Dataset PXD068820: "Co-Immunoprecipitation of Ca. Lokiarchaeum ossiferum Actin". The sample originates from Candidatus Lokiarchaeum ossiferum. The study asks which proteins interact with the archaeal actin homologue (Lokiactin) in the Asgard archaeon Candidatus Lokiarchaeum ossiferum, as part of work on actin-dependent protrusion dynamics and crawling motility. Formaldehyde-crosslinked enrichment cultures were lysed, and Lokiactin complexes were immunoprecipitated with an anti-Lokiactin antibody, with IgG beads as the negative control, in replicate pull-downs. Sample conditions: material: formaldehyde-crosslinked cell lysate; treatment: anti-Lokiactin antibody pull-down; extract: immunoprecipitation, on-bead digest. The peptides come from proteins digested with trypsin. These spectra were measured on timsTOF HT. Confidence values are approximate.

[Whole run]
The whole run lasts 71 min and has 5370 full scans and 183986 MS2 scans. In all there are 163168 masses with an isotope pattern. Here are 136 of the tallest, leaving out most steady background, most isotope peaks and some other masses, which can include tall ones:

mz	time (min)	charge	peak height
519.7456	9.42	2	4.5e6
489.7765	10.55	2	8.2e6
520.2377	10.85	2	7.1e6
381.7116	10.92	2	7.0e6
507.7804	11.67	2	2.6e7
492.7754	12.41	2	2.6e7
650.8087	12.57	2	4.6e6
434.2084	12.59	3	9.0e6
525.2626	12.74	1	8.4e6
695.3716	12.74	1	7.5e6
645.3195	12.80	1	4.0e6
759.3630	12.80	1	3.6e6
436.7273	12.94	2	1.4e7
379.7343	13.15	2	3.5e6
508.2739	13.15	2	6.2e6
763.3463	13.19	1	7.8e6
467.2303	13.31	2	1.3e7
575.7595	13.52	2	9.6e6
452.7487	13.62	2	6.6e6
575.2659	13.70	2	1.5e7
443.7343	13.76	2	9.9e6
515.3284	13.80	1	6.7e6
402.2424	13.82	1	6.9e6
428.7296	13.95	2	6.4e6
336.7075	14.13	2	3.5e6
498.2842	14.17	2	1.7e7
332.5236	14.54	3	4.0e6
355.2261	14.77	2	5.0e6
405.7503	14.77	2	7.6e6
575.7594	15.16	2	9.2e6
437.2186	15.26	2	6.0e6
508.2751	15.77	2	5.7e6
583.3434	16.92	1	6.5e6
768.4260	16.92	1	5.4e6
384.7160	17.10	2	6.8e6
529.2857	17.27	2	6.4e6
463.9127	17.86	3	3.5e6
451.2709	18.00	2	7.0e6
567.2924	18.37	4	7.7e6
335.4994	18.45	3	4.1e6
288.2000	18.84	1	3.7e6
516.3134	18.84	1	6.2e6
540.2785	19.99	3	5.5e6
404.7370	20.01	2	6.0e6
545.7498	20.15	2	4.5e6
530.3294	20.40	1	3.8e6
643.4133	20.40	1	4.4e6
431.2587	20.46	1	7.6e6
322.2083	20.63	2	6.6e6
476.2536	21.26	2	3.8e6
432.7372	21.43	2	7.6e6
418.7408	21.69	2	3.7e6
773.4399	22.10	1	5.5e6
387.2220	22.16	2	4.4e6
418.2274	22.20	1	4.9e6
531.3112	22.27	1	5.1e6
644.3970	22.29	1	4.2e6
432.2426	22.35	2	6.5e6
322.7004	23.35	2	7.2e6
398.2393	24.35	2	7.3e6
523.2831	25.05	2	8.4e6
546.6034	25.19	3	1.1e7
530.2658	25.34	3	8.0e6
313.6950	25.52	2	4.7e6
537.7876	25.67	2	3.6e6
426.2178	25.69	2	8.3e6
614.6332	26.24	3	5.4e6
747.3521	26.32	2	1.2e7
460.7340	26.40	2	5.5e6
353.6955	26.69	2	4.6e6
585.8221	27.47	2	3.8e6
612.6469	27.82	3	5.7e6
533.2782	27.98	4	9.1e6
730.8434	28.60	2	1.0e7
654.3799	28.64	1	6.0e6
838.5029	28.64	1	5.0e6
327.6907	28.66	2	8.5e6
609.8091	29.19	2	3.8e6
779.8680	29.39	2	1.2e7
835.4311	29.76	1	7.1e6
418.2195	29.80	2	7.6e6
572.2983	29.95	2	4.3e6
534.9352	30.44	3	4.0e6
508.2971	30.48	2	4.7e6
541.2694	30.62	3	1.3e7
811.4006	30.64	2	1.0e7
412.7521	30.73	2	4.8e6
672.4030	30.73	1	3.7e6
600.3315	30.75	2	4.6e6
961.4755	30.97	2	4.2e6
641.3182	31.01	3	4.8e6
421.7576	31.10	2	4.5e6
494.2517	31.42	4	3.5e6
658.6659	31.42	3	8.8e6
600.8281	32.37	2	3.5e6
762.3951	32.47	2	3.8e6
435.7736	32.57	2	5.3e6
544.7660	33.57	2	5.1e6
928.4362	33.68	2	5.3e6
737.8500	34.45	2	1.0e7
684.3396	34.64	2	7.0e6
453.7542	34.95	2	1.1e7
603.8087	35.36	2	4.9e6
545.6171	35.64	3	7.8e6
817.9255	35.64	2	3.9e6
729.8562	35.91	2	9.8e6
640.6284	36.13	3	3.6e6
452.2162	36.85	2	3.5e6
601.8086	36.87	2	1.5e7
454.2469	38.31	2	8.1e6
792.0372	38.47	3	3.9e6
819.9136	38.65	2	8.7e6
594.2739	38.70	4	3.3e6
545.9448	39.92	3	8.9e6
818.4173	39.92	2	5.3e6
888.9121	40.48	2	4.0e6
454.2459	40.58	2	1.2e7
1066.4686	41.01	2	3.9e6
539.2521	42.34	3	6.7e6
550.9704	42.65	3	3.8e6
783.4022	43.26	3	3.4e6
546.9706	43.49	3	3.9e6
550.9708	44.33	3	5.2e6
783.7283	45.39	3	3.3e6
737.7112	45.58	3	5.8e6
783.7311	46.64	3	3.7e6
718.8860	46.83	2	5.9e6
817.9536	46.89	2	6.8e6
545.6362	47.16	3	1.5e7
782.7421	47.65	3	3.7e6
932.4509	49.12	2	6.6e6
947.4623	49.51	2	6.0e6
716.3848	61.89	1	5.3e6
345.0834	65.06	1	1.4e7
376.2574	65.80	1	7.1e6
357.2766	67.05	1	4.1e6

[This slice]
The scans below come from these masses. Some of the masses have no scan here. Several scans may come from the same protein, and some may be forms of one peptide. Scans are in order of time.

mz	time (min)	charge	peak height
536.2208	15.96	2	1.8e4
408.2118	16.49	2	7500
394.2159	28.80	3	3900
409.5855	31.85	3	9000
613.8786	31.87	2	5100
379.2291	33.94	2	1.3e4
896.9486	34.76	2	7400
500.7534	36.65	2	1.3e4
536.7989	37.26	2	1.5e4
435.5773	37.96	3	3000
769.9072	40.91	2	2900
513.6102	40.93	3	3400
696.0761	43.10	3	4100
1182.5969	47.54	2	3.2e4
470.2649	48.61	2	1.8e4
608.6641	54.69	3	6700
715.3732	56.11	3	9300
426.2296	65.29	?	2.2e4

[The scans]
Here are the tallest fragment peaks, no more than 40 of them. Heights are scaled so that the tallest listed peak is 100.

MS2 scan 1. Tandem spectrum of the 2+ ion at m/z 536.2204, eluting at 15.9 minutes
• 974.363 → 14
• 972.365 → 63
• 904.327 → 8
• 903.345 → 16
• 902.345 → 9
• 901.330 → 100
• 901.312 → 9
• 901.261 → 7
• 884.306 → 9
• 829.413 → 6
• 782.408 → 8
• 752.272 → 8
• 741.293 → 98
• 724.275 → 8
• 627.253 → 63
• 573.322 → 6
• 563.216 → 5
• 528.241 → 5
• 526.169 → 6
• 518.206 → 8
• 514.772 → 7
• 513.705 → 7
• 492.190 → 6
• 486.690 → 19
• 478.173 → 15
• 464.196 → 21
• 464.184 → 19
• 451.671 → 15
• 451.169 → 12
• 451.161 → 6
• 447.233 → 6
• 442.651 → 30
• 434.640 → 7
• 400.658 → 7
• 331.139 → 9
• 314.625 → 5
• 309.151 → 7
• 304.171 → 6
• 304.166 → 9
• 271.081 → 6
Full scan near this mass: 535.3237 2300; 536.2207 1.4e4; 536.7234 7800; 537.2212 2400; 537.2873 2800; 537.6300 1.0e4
Peaks accounted for: 304.166 [y2+], 331.139 [b3+], 442.651 [y6-NH3++], 451.169 [y6++], 464.196 [y3+], 478.173 [y7-NH3++], 486.690 [y7++], 627.253 [y4+], 724.275 [y5-NH3+], 741.293 [y5+], 884.306 [y6-NH3+], 901.330 [y6+], 972.365 [y7+]
Sequence: VAC[Carbamidomethyl]NYC[Carbamidomethyl]ER, 0.99
From: Aspartate carbamoyltransferase regulatory chain (pyrI, A0ABY6HV22)

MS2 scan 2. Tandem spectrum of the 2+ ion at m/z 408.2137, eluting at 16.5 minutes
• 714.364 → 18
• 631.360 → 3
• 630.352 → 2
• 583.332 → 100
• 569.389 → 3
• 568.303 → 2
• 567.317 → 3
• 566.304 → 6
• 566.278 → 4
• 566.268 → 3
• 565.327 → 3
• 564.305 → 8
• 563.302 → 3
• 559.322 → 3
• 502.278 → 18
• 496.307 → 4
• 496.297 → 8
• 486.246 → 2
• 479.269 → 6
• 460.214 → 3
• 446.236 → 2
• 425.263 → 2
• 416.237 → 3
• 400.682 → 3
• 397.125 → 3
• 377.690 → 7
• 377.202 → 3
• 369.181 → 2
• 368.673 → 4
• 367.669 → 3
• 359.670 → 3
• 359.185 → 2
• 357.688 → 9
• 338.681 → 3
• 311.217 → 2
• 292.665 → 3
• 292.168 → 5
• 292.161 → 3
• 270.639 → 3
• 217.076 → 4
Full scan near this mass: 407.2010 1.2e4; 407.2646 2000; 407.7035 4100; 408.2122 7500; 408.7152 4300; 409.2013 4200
Peaks accounted for: 292.168 [y5++], 357.688 [y6++], 425.263 [y3+], 479.269 [y4-NH3+], 496.297 [y4+], 565.327 [y5-H2O+], 566.304 [y5-NH3+], 583.332 [y5+], 714.364 [y6+]
Sequence: TMSAHLR, 0.98
From: KH and PIN-domain containing protein (NEF87_000660, A0ABY6HLX1)

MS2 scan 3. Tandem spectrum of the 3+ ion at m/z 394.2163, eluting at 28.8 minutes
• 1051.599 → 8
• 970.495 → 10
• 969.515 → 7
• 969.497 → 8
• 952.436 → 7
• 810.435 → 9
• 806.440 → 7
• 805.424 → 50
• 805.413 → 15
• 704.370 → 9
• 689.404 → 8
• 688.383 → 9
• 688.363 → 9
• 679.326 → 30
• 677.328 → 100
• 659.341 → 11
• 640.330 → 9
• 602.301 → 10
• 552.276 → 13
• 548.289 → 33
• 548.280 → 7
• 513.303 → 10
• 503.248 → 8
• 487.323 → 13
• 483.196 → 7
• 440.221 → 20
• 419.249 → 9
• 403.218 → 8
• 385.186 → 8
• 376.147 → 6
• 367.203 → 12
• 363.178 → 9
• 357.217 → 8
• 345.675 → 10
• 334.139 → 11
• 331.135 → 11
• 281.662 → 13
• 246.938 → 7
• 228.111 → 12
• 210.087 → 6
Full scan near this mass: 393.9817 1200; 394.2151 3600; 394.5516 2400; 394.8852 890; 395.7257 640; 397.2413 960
Peaks accounted for: 403.218 [y6++], 419.249 [y3+], 548.289 [y4+], 677.328 [y5+], 805.424 [y6+]
Sequence: IVYKEEMLR, 0.75 or something else, 0.25
From: Aspartate carbamoyltransferase regulatory chain (pyrI, A0ABY6HV22), if the peptide is right

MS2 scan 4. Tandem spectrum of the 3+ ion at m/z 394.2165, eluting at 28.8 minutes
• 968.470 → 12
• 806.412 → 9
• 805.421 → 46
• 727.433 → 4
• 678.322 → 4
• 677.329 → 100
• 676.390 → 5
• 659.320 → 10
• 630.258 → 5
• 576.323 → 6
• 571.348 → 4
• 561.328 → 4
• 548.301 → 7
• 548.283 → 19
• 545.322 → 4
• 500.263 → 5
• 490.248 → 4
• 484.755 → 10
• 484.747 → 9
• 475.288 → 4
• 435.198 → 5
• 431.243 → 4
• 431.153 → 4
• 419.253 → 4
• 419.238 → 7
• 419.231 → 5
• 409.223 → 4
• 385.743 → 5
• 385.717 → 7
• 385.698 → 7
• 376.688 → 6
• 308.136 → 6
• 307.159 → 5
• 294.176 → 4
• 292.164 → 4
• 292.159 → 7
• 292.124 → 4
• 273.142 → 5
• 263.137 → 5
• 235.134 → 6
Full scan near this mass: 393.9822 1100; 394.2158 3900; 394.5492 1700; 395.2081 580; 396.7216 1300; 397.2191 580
Peaks accounted for: 263.137 [internal VY], 292.164 [internal YK], 419.238 [y3+], 484.747 [y7++], 548.283 [y4+], 659.320 [y5-H2O+], 677.329 [y5+], 805.421 [y6+], 968.470 [y7+]
Sequence: IVYKEEMLR, 0.90
From: Aspartate carbamoyltransferase regulatory chain (pyrI, A0ABY6HV22)

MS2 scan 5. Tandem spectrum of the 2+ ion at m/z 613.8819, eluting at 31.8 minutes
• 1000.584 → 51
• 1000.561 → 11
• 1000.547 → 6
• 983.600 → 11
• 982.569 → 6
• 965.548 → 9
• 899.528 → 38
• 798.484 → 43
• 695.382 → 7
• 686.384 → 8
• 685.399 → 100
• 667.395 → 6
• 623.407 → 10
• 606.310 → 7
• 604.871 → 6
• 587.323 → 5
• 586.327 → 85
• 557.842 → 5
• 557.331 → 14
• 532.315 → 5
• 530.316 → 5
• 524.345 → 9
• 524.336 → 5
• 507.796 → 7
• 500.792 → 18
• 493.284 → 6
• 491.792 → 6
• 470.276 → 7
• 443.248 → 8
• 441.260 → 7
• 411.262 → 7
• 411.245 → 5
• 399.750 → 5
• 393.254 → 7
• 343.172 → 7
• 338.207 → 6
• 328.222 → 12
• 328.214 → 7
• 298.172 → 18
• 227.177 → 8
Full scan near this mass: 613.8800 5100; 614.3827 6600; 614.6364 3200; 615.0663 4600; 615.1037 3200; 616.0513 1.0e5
Peaks accounted for: 227.177 [b2+], 328.222 [b3+], 343.172 [internal GER], 399.750 [y7++], 411.262 [b4-H2O+], 441.260 [y8-H2O++], 491.792 [y9-H2O++], 500.792 [y9++], 524.345 [b5-H2O+], 532.315 [b10-NH3++], 557.331 [y10++], 586.327 [y5+], 604.871 [precursor-H2O++], 623.407 [b6-H2O+], 667.395 [y6-H2O+], 685.399 [y6+], 798.484 [y7+], 899.528 [y8+], 982.569 [y9-H2O+], 983.600 [b9+], 1000.584 [y9+]
Sequence: ILTTIVGERPK, 0.99
From: KH and PIN-domain containing protein (NEF87_000660, A0ABY6HLX1)

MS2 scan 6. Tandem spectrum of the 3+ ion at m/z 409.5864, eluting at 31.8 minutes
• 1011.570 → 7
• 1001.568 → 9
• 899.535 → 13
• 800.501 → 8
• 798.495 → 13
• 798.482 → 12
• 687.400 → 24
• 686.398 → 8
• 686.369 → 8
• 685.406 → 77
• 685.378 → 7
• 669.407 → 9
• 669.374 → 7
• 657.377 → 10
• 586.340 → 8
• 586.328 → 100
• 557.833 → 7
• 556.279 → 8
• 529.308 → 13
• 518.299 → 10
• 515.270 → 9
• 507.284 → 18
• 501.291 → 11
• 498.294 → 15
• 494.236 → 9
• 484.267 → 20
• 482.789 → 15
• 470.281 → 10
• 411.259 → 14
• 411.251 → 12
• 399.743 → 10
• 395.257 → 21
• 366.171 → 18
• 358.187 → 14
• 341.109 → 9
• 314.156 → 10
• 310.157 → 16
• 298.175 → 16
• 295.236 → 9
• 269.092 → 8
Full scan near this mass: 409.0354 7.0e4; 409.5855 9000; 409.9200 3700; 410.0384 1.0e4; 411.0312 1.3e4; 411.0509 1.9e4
Same neutral mass as scan 5, in a different charge state and at about the same time. Shared peaks include scan 5's y5+, y6+, y7+, y7++ and y8+.
Peaks accounted for: 399.743 [y7++], 411.259 [b4-H2O+], 529.308 [y4+], 586.328 [y5+], 685.406 [y6+], 798.482 [y7+], 899.535 [y8+]
Sequence: ILTTIVGERPK, 0.99
From: KH and PIN-domain containing protein (NEF87_000660, A0ABY6HLX1)

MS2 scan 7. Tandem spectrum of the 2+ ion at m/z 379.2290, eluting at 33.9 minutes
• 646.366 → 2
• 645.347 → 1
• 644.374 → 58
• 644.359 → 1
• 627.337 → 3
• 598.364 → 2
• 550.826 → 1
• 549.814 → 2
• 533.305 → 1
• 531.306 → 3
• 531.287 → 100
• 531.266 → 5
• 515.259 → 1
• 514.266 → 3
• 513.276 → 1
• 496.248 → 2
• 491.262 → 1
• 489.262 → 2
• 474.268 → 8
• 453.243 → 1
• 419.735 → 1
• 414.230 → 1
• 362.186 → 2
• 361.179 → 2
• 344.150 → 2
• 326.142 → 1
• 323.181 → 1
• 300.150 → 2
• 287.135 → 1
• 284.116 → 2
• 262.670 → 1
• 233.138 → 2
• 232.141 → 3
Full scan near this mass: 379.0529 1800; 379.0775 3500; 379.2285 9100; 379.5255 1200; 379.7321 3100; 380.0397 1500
Peaks accounted for: 232.141 [y2+], 361.179 [y3+], 474.268 [y4+], 513.276 [y5-H2O+], 514.266 [y5-NH3+], 531.287 [y5+], 627.337 [y6-NH3+], 644.374 [y6+]
Sequence: ILGLEGR, 0.99
From: Aspartate carbamoyltransferase regulatory chain (pyrI, A0ABY6HV22)

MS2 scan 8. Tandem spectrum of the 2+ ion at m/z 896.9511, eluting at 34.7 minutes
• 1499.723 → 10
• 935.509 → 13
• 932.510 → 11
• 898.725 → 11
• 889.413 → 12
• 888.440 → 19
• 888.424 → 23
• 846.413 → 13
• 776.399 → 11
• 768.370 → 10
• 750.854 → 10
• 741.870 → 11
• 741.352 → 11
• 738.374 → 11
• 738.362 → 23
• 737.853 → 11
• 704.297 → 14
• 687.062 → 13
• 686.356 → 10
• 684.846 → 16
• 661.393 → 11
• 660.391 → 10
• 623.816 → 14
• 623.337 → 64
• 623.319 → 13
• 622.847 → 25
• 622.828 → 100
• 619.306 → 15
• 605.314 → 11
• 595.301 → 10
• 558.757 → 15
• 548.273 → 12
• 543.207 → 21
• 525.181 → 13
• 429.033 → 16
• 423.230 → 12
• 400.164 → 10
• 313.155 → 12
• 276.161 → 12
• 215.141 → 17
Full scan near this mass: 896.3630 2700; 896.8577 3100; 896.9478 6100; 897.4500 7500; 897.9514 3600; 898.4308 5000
Peaks accounted for: 423.230 [y3+], 595.301 [y5+], 741.352 [b13-H2O++], 888.440 [precursor-NH3++], 1499.723 [b13+]
Sequence: C[Carbamidomethyl]ITNVEREPVATEFK, 0.60 or something else, 0.40
From: Aspartate carbamoyltransferase regulatory chain (pyrI, A0ABY6HV22), if the peptide is right

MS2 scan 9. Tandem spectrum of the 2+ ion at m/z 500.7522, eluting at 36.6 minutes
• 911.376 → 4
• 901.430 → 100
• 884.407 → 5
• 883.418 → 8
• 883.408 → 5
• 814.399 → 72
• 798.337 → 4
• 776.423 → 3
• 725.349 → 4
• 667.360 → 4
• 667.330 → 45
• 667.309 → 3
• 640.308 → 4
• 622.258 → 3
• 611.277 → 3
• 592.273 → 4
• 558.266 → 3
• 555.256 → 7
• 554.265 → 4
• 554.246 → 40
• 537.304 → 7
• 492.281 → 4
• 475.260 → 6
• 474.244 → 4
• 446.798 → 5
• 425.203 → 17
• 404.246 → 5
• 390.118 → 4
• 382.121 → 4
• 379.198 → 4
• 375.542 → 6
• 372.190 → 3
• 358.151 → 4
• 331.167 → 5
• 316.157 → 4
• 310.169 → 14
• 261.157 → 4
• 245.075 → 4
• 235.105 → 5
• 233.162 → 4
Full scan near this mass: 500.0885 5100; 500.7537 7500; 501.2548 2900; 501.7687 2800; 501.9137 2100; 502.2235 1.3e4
Peaks accounted for: 245.075 [internal ED], 425.203 [y3+], 554.246 [y4+], 667.330 [y5+], 814.399 [y6+], 883.418 [y7-H2O+], 884.407 [y7-NH3+], 901.430 [y7+]
Sequence: VSFIEDYK, 0.99
From: Aspartate carbamoyltransferase regulatory chain (pyrI, A0ABY6HV22)

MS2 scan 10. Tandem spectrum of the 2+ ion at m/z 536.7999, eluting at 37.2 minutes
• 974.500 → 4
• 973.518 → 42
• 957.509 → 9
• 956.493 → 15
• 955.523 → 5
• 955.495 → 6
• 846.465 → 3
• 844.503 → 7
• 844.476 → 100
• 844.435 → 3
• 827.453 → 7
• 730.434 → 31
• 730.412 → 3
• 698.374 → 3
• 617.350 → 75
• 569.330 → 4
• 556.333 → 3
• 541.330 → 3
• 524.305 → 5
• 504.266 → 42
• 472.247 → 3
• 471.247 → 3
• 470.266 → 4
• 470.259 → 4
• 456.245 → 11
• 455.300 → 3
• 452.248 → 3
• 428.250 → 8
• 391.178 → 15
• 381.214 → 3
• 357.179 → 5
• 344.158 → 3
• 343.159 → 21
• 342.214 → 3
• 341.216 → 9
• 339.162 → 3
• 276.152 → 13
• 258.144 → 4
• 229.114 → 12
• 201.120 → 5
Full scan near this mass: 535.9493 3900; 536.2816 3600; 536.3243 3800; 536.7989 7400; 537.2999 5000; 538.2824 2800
Peaks accounted for: 201.120 [a2+], 229.114 [b2+], 258.144 [y2-H2O+], 276.152 [y2+], 341.216 [internal NIL], 343.159 [b3+], 357.179 [internal ENI], 391.178 [y3+], 428.250 [a4+], 456.245 [b4+], 470.259 [internal ENIL], 471.247 [internal LLDE], 504.266 [y4+], 541.330 [a5+], 569.330 [b5+], 617.350 [y5+], 730.434 [y6+], 827.453 [y7-NH3+], 844.476 [y7+], 956.493 [y8-NH3+], 973.518 [y8+]
Sequence: VENILLDEK, 0.99
From: Aspartate carbamoyltransferase regulatory chain (pyrI, A0ABY6HV22)

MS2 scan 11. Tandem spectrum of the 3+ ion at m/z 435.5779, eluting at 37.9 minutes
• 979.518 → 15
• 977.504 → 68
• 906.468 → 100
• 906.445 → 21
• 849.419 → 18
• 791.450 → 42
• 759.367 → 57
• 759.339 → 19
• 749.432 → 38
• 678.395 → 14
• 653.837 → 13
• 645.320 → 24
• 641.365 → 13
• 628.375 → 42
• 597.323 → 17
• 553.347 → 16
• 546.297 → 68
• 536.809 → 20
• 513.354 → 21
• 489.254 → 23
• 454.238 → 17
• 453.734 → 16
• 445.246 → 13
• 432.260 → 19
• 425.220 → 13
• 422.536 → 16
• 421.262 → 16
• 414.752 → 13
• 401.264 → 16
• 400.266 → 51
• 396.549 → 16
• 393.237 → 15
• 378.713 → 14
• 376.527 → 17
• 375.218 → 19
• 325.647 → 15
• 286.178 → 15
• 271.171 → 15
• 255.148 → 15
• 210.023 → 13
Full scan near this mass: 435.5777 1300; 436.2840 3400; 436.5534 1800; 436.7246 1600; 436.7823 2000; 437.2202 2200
Peaks accounted for: 286.178 [internal TLA], 400.266 [y3+], 453.734 [y7++], 454.238 [y7++ 13C], 489.254 [y8++], 513.354 [y4+], 628.375 [y5+], 791.450 [y6+], 906.468 [y7+], 977.504 [y8+]
Sequence: LTLADYDLPRK, 0.99
From: KH and PIN-domain containing protein (NEF87_000660, A0ABY6HLX1)

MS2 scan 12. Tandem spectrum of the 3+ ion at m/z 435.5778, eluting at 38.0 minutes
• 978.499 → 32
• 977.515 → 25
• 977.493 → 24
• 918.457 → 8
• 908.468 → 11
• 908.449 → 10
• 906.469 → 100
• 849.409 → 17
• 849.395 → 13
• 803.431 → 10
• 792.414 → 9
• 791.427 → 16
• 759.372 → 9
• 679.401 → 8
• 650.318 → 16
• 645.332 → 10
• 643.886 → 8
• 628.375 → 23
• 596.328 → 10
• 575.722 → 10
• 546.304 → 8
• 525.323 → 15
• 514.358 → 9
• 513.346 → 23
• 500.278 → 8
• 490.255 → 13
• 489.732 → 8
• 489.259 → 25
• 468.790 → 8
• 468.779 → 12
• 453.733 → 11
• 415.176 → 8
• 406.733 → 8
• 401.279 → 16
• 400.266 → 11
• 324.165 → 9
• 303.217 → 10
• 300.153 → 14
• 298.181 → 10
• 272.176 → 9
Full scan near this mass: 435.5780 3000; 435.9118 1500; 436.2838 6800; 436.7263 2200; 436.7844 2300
The same precursor as scan 11 and at about the same time. The peaks in common include scan 11's y3+, y4+, y5+, y7+, y7++, y8+ and y8++.
Peaks accounted for: 300.153 [internal LAD], 303.217 [y2+], 400.266 [y3+], 453.733 [y7++], 489.259 [y8++], 513.346 [y4+], 596.328 [y10++], 628.375 [y5+], 791.427 [y6+], 906.469 [y7+], 977.515 [y8+]
Sequence: LTLADYDLPRK, 0.99
From: KH and PIN-domain containing protein (NEF87_000660, A0ABY6HLX1)

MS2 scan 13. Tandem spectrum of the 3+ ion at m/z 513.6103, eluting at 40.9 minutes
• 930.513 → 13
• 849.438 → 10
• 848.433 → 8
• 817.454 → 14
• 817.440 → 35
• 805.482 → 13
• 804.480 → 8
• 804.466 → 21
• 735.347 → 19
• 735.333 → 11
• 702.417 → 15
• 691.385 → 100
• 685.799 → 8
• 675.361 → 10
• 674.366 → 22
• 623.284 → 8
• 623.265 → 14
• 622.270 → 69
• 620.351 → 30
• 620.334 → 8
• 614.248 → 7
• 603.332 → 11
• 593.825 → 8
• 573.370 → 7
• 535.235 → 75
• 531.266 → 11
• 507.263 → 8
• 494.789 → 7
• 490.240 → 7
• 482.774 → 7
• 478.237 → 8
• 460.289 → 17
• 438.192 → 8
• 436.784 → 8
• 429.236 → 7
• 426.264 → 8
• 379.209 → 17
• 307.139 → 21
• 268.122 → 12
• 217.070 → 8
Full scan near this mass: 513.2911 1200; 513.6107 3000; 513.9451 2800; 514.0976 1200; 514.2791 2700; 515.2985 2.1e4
Peaks accounted for: 268.122 [y4++], 307.139 [y2+], 379.209 [b3+], 438.192 [y3+], 490.240 [b4-NH3+], 507.263 [b4+], 535.235 [y4+], 603.332 [b5-NH3+], 620.351 [b5+], 622.270 [y5+], 674.366 [b6-NH3+], 691.385 [b6+], 735.347 [y6+], 804.466 [b7+], 848.433 [y7+]
Sequence: QIHQIALISPMC[Carbamidomethyl]K, 0.99
From: Aspartate carbamoyltransferase regulatory chain (pyrI, A0ABY6HV22)

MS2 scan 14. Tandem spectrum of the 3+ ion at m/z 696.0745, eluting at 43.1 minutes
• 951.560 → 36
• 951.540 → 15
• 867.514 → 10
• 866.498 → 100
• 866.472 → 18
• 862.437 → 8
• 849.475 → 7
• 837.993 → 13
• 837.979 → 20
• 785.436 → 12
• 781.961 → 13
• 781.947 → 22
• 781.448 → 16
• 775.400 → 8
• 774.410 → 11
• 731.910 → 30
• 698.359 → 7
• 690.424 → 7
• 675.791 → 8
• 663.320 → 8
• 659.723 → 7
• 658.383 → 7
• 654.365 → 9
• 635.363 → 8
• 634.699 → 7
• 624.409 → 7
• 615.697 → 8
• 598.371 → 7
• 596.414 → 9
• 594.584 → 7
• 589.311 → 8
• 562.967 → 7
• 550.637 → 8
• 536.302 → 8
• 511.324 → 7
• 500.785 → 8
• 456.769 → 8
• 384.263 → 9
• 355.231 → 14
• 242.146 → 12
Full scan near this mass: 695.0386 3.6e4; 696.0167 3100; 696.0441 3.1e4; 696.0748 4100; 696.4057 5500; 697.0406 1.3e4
Peaks accounted for: 242.146 [b3+], 355.231 [b4+], 456.769 [y8++], 596.414 [a7+], 615.697 [y18+++], 624.409 [b7+], 634.699 [y19+++], 658.383 [y20+++], 731.910 [y14++], 781.448 [y15++], 781.947 [y15++ 13C], 837.993 [y16++], 866.498 [y17++], 951.540 [y19++]
Sequence: LAGIGLVGVVHASKPVDAVQR, 0.90
From: KH and PIN-domain containing protein (NEF87_000660, A0ABY6HLX1)

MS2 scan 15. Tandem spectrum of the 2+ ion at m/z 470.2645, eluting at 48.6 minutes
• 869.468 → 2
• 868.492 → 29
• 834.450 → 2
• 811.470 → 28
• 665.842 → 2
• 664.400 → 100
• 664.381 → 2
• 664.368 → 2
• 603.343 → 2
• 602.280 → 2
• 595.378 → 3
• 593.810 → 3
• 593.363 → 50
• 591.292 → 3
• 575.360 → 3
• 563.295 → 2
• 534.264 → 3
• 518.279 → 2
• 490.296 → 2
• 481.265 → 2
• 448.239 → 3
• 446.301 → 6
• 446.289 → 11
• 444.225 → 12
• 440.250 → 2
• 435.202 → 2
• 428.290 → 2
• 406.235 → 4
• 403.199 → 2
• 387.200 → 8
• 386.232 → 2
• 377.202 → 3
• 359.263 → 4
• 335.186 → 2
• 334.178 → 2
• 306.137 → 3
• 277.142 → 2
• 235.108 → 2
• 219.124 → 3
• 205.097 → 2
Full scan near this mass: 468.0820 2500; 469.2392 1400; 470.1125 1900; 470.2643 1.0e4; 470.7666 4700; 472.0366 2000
Peaks accounted for: 205.097 [internal GF], 235.108 [internal FS], 359.263 [y3+], 406.235 [y7++], 428.290 [y4-H2O+], 446.301 [y4+], 575.360 [y5-H2O+], 593.363 [y5+], 664.400 [y6+], 811.470 [y7+], 868.492 [y8+]
Sequence: AGFAFSVLK, 0.99
From: Aspartate carbamoyltransferase regulatory chain (pyrI, A0ABY6HV22)

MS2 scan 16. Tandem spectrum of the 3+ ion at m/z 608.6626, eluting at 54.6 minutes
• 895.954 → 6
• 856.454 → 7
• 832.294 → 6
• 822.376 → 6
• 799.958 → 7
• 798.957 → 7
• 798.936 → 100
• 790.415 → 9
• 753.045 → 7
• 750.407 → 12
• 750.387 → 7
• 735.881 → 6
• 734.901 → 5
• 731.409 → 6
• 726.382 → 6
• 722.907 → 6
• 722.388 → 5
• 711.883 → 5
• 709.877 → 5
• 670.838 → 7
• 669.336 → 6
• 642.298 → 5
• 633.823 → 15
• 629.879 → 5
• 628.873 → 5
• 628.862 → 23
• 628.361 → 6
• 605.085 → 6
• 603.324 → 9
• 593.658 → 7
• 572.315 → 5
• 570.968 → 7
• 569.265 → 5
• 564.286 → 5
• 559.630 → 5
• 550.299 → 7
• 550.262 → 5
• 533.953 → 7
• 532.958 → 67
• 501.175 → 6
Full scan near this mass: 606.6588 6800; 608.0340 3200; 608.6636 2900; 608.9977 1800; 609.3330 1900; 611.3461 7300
Peaks accounted for: 532.958 [y15+++], 550.262 [b6-H2O+], 570.968 [y16+++], 572.315 [y10++], 628.862 [y11++], 731.409 [y6+], 750.407 [y14++], 790.415 [y15-NH3++], 798.936 [y15++]
Sequence: LNPGGELDALIREDALK, 0.90
From: KH and PIN-domain containing protein (NEF87_000660, A0ABY6HLX1)

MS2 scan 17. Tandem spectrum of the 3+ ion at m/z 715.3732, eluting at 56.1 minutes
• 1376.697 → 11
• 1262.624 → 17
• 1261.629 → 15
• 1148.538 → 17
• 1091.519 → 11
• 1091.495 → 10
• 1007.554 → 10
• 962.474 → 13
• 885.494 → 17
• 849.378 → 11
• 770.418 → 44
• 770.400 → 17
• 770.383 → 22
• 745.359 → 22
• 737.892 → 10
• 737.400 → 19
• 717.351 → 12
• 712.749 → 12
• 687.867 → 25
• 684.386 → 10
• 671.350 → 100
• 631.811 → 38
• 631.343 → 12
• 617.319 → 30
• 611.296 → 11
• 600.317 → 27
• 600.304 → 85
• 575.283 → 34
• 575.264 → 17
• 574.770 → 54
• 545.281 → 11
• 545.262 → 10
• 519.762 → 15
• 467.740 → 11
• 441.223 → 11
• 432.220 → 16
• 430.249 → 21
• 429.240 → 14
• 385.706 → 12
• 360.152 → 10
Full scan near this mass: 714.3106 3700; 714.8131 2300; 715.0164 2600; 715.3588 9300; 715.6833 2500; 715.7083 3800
Peaks accounted for: 385.706 [y9++], 429.240 [y5+], 574.770 [b10++], 600.304 [y7+], 671.350 [y8+], 687.867 [b12++], 737.400 [b13++], 770.418 [y9+], 962.474 [b8+], 1091.519 [b9+], 1148.538 [b10+], 1261.629 [b11+], 1262.624 [b11+ 13C]
Sequence: MFDRLDIAEGILVAGNPGAGK, 0.90
From: KH and PIN-domain containing protein (NEF87_000660, A0ABY6HLX1)

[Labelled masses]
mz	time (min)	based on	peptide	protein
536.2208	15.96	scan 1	VAC[Carbamidomethyl]NYC[Carbamidomethyl]ER	pyrI
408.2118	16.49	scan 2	TMSAHLR	KH and PIN-domain containing protein (A0ABY6HLX1)
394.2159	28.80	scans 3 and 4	IVYKEEMLR	pyrI
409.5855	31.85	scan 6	ILTTIVGERPK	KH and PIN-domain containing protein (A0ABY6HLX1)
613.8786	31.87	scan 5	ILTTIVGERPK	KH and PIN-domain containing protein (A0ABY6HLX1)
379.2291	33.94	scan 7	ILGLEGR	pyrI
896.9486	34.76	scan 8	C[Carbamidomethyl]ITNVEREPVATEFK (uncertain)	pyrI, if the peptide is right
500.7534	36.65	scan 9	VSFIEDYK	pyrI
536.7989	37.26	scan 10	VENILLDEK	pyrI
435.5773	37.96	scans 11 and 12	LTLADYDLPRK	KH and PIN-domain containing protein (A0ABY6HLX1)
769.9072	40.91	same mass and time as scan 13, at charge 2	QIHQIALISPMC[Carbamidomethyl]K	pyrI
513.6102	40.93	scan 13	QIHQIALISPMC[Carbamidomethyl]K	pyrI
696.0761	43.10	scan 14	LAGIGLVGVVHASKPVDAVQR	KH and PIN-domain containing protein (A0ABY6HLX1)
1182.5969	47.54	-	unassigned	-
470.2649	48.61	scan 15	AGFAFSVLK	pyrI
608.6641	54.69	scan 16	LNPGGELDALIREDALK	KH and PIN-domain containing protein (A0ABY6HLX1)
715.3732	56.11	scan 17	MFDRLDIAEGILVAGNPGAGK	KH and PIN-domain containing protein (A0ABY6HLX1)
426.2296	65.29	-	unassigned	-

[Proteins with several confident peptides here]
- Scans 1, 4, 7, 9, 10, 13 and 15: 7 peptides of Aspartate carbamoyltransferase regulatory chain (pyrI, A0ABY6HV22). These scans cover residues 29-44, 70-99 and 146-162 of its 166 residues. Scans 3 and 8 may belong here too.
- Scans 2, 5, 6, 11, 12, 14, 16 and 17: 6 peptides of KH and PIN-domain containing protein (NEF87_000660, A0ABY6HLX1). These scans cover residues 85-95, 101-117, 170-176, 264-295 and 372-392 of its 575 residues.